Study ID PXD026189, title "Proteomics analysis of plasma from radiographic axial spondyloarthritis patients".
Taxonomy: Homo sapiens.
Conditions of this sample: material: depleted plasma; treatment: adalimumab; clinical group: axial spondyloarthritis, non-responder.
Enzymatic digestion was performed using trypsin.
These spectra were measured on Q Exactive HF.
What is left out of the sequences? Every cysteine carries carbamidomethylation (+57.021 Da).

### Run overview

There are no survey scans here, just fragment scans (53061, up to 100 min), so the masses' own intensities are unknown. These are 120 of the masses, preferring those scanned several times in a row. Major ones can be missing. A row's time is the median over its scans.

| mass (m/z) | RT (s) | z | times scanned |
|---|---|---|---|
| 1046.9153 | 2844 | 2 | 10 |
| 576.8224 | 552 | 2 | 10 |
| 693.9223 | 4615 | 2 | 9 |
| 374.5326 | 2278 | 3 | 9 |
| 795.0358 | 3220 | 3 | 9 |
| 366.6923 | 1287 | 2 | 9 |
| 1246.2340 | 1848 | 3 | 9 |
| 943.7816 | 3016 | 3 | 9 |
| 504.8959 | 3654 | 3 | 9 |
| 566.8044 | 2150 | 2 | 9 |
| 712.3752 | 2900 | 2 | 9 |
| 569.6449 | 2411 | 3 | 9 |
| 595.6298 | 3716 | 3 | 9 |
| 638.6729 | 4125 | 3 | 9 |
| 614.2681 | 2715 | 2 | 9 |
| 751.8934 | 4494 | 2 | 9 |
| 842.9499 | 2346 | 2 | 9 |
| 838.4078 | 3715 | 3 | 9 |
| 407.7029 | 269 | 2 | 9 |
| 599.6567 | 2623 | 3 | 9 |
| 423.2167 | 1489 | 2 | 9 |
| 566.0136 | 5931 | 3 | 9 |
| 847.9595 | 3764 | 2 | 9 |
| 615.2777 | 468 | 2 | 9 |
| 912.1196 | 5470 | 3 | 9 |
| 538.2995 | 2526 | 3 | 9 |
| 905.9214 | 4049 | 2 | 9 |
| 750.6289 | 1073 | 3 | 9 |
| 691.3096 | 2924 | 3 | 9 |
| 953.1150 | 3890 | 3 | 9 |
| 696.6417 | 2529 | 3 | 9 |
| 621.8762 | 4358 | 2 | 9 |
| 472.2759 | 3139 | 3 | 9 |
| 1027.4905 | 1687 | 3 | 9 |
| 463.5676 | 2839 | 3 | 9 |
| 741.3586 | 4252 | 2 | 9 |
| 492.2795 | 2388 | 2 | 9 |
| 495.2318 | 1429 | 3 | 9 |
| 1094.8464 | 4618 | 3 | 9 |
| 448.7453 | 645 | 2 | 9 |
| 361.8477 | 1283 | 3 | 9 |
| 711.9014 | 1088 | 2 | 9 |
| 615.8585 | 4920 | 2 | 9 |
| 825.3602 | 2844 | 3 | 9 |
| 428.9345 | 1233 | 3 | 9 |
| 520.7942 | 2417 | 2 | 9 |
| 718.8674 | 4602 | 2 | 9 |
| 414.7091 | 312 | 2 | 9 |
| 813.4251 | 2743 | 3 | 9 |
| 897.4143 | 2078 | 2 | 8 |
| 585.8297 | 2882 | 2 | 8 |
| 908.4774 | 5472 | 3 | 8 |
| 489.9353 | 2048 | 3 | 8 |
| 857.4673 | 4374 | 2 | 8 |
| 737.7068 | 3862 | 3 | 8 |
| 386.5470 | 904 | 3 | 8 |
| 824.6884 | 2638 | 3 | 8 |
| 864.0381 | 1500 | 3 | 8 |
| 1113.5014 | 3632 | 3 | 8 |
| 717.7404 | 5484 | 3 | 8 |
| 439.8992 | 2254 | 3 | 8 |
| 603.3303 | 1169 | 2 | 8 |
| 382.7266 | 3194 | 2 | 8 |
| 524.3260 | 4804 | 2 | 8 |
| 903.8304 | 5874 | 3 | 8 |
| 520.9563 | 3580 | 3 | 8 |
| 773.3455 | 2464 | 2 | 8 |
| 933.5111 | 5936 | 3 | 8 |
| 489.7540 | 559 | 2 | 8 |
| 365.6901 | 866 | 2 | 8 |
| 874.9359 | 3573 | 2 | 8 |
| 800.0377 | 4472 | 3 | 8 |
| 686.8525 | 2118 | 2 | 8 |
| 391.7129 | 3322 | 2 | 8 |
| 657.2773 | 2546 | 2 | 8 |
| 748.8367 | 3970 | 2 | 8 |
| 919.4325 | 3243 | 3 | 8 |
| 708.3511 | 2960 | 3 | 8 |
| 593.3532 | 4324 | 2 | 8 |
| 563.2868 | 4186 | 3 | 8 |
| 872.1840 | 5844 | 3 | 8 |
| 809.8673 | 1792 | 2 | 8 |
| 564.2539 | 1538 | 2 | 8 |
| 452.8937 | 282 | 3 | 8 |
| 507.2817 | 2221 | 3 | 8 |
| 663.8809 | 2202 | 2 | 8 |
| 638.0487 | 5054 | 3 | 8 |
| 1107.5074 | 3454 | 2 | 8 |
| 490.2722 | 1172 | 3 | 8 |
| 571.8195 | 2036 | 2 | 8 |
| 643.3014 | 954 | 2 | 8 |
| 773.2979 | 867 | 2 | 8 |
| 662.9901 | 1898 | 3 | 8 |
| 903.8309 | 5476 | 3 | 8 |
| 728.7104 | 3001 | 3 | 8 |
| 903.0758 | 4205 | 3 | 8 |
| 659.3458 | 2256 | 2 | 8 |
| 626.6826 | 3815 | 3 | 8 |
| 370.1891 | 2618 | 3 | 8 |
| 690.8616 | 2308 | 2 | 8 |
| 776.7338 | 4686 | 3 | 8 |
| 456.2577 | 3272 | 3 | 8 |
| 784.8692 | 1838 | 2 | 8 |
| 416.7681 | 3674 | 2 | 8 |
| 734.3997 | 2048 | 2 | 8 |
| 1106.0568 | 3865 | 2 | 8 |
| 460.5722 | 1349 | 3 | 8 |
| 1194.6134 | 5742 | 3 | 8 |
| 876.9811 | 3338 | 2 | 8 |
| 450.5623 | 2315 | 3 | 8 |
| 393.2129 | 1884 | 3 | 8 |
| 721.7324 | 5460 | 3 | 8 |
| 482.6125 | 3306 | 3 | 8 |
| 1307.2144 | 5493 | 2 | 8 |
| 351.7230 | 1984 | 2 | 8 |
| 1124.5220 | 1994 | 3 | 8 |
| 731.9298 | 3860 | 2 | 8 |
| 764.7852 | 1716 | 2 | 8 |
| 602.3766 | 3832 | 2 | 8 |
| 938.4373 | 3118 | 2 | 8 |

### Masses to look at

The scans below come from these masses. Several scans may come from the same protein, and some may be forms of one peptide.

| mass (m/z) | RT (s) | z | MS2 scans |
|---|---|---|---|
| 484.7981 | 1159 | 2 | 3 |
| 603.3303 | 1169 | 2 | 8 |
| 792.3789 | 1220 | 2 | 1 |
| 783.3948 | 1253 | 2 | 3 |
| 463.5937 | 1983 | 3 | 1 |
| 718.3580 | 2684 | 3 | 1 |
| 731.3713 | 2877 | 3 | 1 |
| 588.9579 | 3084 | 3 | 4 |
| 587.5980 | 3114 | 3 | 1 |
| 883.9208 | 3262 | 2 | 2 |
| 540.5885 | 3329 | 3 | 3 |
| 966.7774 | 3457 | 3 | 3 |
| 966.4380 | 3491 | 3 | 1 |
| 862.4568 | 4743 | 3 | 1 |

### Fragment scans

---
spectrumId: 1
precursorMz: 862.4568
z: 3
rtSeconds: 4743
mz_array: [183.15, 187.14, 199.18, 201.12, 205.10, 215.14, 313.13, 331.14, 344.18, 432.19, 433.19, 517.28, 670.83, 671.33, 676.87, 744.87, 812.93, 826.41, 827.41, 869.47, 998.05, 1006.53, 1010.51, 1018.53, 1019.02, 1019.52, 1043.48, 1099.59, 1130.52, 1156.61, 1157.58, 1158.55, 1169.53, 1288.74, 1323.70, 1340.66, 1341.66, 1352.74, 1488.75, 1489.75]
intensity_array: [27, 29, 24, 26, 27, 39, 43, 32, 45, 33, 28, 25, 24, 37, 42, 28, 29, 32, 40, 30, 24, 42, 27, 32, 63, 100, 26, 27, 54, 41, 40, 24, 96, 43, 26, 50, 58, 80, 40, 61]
Best match: GSWFLTGVLGSQPVGGQAHM[+15.9949]VLVTK, probability 90%
Marked peaks: b3-H2O = 313.13; b3 = 331.14; y13 2+ = 676.87; y16 2+ = 812.93; y17 2+ = 869.47; b10 = 1018.53; y10 = 1099.59; y11 = 1156.61; y13-CH4SO = 1288.74; y13 = 1352.74

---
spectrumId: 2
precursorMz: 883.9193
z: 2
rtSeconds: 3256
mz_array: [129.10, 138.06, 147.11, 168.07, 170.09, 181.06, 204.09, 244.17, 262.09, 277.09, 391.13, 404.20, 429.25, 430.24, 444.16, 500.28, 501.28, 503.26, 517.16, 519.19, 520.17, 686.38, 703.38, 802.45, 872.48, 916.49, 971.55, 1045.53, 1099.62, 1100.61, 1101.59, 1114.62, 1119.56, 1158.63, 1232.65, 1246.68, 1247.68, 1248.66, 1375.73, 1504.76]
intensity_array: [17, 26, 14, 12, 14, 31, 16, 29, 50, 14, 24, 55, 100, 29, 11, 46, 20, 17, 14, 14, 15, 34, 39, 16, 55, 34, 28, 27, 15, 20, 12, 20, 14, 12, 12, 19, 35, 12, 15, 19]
Best match: NM[+15.9949]EQFQ[+0.9840]VSVSVAPNAK with an M+1 precursor, probability 85%
Marked peaks: y1-H2O = 129.10; y1 = 147.11; b2 = 262.09; int. M[+15.9949]E = 277.09; b3 = 391.13; y4 = 429.25; y5 = 500.28; b4 = 519.19; y7 = 686.38; y9 = 872.48; y10 = 971.55; y13 = 1375.73; y14 = 1504.76

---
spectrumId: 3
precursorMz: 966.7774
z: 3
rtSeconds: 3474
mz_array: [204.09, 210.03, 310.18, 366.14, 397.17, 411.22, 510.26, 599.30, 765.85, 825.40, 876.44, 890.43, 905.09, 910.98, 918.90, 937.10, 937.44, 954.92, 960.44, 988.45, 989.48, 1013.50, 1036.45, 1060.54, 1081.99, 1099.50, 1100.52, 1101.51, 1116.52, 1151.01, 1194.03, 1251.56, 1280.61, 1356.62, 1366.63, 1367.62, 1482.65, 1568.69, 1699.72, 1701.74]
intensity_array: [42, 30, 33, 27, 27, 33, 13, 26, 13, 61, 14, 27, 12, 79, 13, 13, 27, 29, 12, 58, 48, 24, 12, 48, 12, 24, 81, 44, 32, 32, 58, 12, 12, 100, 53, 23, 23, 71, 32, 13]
Best match: MHQSLTQQRSSDMSLPDSM[+15.9949]GAFNRR with an M+2 precursor, probability 30% / MHQSLTQQRSSDMSLPDSM[+15.9949]GAFN[+0.9840]RR with an M+1 precursor, probability 15%
Marked peaks, assuming the first: b3 = 397.17; b10 2+ = 599.30; b13 2+ = 765.85; b8-NH3 = 937.44; precursor-NH3 3+ = 960.44; y12 = 1366.63

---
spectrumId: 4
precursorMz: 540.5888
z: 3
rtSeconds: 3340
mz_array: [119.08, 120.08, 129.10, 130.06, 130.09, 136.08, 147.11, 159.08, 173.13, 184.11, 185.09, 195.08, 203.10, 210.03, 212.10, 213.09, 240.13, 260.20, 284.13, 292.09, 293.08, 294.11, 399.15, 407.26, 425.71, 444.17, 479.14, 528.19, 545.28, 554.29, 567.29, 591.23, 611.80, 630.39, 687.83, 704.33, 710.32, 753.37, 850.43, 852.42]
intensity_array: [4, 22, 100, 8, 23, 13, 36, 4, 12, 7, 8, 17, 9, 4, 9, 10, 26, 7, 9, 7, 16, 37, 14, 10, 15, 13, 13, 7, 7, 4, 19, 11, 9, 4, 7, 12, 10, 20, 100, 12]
Best match: NPDADEKPWCFIK, probability 99%
Marked peaks: F immonium = 120.08; y1-H2O = 129.10; y1-NH3 = 130.09; y1 = 147.11; a2 = 184.11; int. PD-CO = 185.09; b2-NH3 = 195.08; b2 = 212.10; int. PD = 213.09; y2 = 260.20; int. PDAD = 399.15; y3 = 407.26; y6 2+ = 425.71; int. PWC = 444.17; int. PDADE = 528.19; y8-H2O 2+ = 545.28; y8 2+ = 554.29; y4 = 567.29; int. PWCF = 591.23; y9 2+ = 611.80; y5 = 753.37; y6 = 850.43

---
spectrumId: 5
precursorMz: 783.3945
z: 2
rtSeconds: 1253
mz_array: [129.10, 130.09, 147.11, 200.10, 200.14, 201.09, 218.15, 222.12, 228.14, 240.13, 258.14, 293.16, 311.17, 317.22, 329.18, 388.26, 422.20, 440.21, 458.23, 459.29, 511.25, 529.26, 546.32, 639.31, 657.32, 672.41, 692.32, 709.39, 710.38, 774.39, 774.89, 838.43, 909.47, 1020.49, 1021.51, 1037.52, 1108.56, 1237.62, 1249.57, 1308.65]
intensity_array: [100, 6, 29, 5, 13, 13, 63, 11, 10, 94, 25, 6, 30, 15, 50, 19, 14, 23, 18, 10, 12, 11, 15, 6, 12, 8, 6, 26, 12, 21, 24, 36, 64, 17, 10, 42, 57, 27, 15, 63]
Best match: EKAEAQAQ[+0.9840]YSAAVAK, probability 98%
Marked peaks: y1-H2O = 129.10; y1-NH3 = 130.09; y1 = 147.11; int. AQ = 200.10; y2-H2O = 200.14; int. AE = 201.09; y2 = 218.15; b2-H2O = 240.13; b2 = 258.14; b3-H2O = 311.17; y3 = 317.22; b3 = 329.18; y4 = 388.26; b4-H2O = 440.21; b4 = 458.23; y5 = 459.29; b5-H2O = 511.25; b5 = 529.26; y6 = 546.32; b6-H2O = 639.31; b6 = 657.32; y7 = 709.39; precursor-H2O 2+ = 774.39; precursor-NH3 2+ = 774.89; y8 = 838.43; y9 = 909.47; y10-NH3 = 1020.49; y10 = 1037.52; y11 = 1108.56; y12 = 1237.62; b12 = 1249.57; y13 = 1308.65

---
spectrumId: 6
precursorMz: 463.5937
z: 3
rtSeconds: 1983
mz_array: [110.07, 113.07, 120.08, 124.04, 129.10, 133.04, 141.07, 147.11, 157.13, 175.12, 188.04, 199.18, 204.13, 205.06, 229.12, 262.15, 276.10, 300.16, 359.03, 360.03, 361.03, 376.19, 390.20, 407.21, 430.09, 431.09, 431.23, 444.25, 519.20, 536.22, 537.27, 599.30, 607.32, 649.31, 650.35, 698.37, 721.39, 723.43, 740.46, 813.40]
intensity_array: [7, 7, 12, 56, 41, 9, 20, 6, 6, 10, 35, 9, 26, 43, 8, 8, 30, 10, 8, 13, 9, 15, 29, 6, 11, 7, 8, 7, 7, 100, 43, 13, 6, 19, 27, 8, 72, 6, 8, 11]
Best match: VKLIANTLCNSR, probability 90%
Marked peaks: C(cam) immonium = 133.04; y1 = 175.12; y2 = 262.15; y3 = 376.19; y4-NH3 = 519.20; y4 = 536.22; y5 = 649.31; b7-NH3 = 723.43; b7 = 740.46

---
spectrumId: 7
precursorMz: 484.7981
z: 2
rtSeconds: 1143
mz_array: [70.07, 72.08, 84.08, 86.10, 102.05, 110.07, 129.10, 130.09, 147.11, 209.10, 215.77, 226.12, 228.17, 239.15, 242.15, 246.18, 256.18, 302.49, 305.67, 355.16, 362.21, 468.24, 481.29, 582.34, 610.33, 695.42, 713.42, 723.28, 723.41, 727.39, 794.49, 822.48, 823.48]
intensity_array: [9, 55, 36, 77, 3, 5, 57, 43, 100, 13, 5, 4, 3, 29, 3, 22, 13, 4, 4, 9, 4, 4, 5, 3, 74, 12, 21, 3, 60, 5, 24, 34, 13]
Best match: VRPQQ[+0.9840]LVK, probability 95% / VRPQ[+0.9840]QLVK, probability 5%
Marked peaks, assuming the first: P immonium = 70.07; V immonium = 72.08; K-NH3 immonium = 84.08; L/I immonium = 86.10; y1-H2O = 129.10; y1-NH3 = 130.09; y1 = 147.11; int. PQ = 226.12; y2-H2O = 228.17; b2-NH3 = 239.15; y2 = 246.18; b2 = 256.18; b5 2+ = 305.67; int. PQQ[+0.9840] = 355.16; b6 2+ = 362.21; int. PQQ[+0.9840]L = 468.24; b4 = 481.29; a5 = 582.34; b5 = 610.33; a6 = 695.42; y6 = 713.42; b6 = 723.41; a7 = 794.49; b7 = 822.48

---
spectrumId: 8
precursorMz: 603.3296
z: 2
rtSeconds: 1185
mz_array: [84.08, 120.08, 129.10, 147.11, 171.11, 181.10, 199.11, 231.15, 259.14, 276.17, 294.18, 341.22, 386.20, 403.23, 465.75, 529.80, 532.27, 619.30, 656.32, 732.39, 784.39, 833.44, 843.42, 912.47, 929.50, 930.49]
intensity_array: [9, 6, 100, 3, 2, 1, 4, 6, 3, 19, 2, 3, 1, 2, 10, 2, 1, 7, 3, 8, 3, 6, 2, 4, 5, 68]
Best match: FKPTLSQ[+0.9840]QQK, probability 95%
Marked peaks: K-NH3 immonium = 84.08; F immonium = 120.08; y1-H2O = 129.10; y1 = 147.11; int. PT-CO = 171.11; int. PT-H2O = 181.10; int. PT = 199.11; b2-NH3 = 259.14; b2 = 276.17; b5 2+ = 294.18; y3-NH3 = 386.20; y3 = 403.23; y8 2+ = 465.75; y9 2+ = 529.80; y4 = 532.27; y5 = 619.30; int. PTLSQ[+0.9840]Q = 656.32; y6 = 732.39; y7 = 833.44; y8-H2O = 912.47; y8 = 930.49

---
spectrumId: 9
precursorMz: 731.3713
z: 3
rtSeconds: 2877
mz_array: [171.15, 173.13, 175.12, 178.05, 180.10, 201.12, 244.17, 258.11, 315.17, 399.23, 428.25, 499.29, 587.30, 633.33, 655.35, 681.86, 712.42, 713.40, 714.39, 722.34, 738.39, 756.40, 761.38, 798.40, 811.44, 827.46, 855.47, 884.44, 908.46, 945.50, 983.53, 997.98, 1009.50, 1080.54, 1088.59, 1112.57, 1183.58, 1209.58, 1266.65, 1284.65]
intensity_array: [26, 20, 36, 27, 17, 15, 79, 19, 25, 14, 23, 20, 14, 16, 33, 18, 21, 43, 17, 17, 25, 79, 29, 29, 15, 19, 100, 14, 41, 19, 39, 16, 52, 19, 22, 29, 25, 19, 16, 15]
Best match: VVNRAN[+0.9840]TVQEATFQM[+15.9949]ELPK, probability 60% / VVN[+0.9840]RANTVQEATFQM[+15.9949]ELPK, probability 35%
Marked peaks, assuming the first: a2 = 171.15; int. TV-CO = 173.13; int. TV = 201.12; y2 = 244.17; int. QE = 258.11; y5 = 633.33; b6 = 655.35; b7-H2O = 738.39; b7 = 756.40; y6 = 761.38; b8 = 855.47; y7 = 908.46; y8-CH4SO = 945.50; b9 = 983.53; y8 = 1009.50; y9 = 1080.54; b10 = 1112.57; y10 = 1209.58; b12-H2O = 1266.65; b12 = 1284.65

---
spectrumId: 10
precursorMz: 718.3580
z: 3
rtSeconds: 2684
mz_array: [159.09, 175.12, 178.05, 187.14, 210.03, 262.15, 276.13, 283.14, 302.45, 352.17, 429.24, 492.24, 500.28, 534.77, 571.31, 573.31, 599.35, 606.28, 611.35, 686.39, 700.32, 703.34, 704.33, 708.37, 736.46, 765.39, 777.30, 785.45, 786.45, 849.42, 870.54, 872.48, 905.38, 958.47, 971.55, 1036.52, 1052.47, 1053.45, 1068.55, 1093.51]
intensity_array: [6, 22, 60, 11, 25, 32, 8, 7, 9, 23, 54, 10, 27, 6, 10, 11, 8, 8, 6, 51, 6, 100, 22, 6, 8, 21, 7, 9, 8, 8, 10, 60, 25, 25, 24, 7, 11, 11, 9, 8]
Best match: ATGRN[+0.9840]M[+15.9949]EQFQVSVSVAPNAK with an M+2 precursor, probability 65% / ATGRNM[+15.9949]EQ[+0.9840]FQVSVSVAPNAK with an M+2 precursor, probability 25%
Marked peaks, assuming the first: int. APN = 283.14; y4 = 429.24; y5 = 500.28; y6 = 599.35; y7 = 686.39; y8 = 785.45; y9 = 872.48; b8 = 905.38; y10 = 971.55

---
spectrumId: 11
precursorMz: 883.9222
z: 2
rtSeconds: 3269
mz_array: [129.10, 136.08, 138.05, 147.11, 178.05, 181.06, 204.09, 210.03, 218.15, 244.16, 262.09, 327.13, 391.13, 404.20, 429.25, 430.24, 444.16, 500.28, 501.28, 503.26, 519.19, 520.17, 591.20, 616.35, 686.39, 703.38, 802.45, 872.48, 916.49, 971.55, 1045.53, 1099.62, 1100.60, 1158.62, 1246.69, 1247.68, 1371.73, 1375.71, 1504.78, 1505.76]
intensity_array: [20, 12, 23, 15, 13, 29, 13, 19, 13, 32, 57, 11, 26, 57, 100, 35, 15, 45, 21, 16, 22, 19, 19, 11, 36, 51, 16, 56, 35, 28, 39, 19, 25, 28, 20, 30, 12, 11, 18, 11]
Best match: NM[+15.9949]EQFQ[+0.9840]VSVSVAPNAK with an M+1 precursor, probability 45% / NM[+15.9949]EQ[+0.9840]FQVSVSVAPNAK with an M+1 precursor, probability 40%
Marked peaks, assuming the first: y1-H2O = 129.10; y1 = 147.11; y2 = 218.15; b2 = 262.09; b3-CH4SO = 327.13; b3 = 391.13; y4 = 429.25; y5 = 500.28; b4 = 519.19; y7 = 686.39; y9 = 872.48; y10 = 971.55; y11 = 1100.60; y13 = 1375.71

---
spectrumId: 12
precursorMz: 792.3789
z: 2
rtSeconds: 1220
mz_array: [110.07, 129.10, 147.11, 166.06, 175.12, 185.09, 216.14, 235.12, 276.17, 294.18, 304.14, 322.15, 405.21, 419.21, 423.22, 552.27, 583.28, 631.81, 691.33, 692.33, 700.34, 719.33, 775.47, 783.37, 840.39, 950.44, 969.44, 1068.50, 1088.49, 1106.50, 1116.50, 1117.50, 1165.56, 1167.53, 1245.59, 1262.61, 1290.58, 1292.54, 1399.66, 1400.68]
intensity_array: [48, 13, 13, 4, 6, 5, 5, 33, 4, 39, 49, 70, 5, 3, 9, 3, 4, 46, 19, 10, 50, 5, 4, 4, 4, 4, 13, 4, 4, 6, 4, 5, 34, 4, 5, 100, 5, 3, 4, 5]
Best match: SPHPPEKCVEEFK, probability 99%
Marked peaks: H immonium = 110.07; y1-H2O = 129.10; y1 = 147.11; b2 = 185.09; int. PH = 235.12; y2-H2O = 276.17; y2 = 294.18; b3-H2O = 304.14; b3 = 322.15; y3-H2O = 405.21; y3 = 423.22; y4 = 552.27; y9 2+ = 583.28; y10 2+ = 631.81; y11-H2O 2+ = 691.33; y11 2+ = 700.34; b12 2+ = 719.33; precursor-H2O 2+ = 783.37; y8 = 1068.50; y9 = 1165.56; y10-NH3 = 1245.59; y10 = 1262.61; b11 = 1290.58; y11 = 1399.66

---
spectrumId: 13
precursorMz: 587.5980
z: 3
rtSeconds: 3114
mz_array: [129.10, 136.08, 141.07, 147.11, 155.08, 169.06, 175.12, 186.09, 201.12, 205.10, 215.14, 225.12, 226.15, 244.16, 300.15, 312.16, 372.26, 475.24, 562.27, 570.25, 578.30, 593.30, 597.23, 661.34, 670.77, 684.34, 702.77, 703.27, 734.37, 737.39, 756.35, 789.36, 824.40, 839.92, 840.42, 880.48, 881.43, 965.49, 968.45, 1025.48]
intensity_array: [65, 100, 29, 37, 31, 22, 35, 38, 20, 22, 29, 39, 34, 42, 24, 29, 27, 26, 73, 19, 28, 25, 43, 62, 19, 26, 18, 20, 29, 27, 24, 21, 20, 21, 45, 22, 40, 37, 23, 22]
Best match: ANTVQEATFQM[+15.9949]ELPK with a calcium ion in place of two protons (+37.947 Da); the site is not settled, probability 40%
Marked peaks: y1-H2O = 129.10; y1 = 147.11; b2-NH3 = 169.06; b2 = 186.09; y2-H2O = 226.15; y2 = 244.16

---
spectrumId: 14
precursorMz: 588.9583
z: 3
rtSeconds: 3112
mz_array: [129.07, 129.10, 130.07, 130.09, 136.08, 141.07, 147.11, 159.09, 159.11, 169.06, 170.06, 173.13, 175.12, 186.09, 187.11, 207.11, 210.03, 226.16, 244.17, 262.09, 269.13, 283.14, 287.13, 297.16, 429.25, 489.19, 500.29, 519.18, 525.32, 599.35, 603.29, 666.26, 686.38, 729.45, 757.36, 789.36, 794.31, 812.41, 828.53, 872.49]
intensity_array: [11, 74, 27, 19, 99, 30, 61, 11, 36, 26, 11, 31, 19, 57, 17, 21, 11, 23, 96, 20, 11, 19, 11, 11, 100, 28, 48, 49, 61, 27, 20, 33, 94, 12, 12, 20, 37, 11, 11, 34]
Best match: NM[+15.9949]EQFQVSVSVAPNAK, probability 99%
Marked peaks: y1-H2O = 129.10; y1-NH3 = 130.09; y1 = 147.11; b2 = 262.09; int. APN = 283.14; y4 = 429.25; y5 = 500.29; b4 = 519.18; y6 = 599.35; b5 = 666.26; y7 = 686.38; b6 = 794.31; y9 = 872.49

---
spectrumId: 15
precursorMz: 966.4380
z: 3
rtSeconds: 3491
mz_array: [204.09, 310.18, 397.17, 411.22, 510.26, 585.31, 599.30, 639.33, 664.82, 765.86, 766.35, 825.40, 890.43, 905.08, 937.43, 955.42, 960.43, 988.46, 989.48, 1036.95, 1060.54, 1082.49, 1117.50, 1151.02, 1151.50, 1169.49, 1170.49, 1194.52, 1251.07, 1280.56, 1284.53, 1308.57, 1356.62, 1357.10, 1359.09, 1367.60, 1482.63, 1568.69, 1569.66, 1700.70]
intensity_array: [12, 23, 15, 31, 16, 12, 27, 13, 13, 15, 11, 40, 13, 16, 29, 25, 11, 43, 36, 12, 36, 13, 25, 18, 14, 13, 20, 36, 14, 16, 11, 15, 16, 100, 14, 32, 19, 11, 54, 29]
Best match: no peptide assigned

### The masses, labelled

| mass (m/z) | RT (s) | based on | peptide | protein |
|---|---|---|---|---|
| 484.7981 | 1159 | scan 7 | VRPQQ[+0.9840]LVK (site uncertain) | ITIH4 |
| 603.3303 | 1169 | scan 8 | FKPTLSQ[+0.9840]QQK | ITIH4 |
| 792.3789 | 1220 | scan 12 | SPHPPEKCVEEFK | APOM |
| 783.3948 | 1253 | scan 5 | EKAEAQAQ[+0.9840]YSAAVAK | ITIH4 |
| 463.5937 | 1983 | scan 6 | VKLIANTLCNSR | HABP2 |
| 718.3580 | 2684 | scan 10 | ATGRN[+0.9840]M[+15.9949]EQFQVSVSVAPNAK with an M+2 precursor (uncertain) | ITIH4 |
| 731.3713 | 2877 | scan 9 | VVNRAN[+0.9840]TVQEATFQM[+15.9949]ELPK (site uncertain) | ITIH4 |
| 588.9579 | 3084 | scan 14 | NM[+15.9949]EQFQVSVSVAPNAK | ITIH4 |
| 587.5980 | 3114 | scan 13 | ANTVQEATFQM[+15.9949]ELPK with a calcium ion in place of two protons (+37.947 Da) (unlocalised) (only a guess) | ITIH4, if the peptide is right |
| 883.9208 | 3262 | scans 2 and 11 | NM[+15.9949]EQFQ[+0.9840]VSVSVAPNAK with an M+1 precursor | ITIH4 |
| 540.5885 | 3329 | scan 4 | NPDADEKPWCFIK | HABP2 |
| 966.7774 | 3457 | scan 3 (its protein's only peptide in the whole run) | MHQSLTQQRSSDMSLPDSM[+15.9949]GAFNRR with an M+2 precursor (only a guess) | TMEM255A, if the peptide is right (rests on one peptide) |
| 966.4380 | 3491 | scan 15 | unlabelled | - |
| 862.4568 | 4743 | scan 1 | GSWFLTGVLGSQPVGGQAHM[+15.9949]VLVTK | PROZ |

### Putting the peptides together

- Scans 2, 5, 7, 8, 9, 10, 11 and 14: 6 peptides of Inter-alpha-trypsin inhibitor heavy chain H4 (ITIH4, Q14624). These scans cover residues 57-75, 97-111, 120-139, 163-170 and 215-224 of its 930 residues. Scan 13 may belong here too.
- Scans 4 and 6: 2 peptides of Factor VII-activating protease (HABP2, Q14520). These scans cover residues 248-260 and 469-480 of its 560 residues.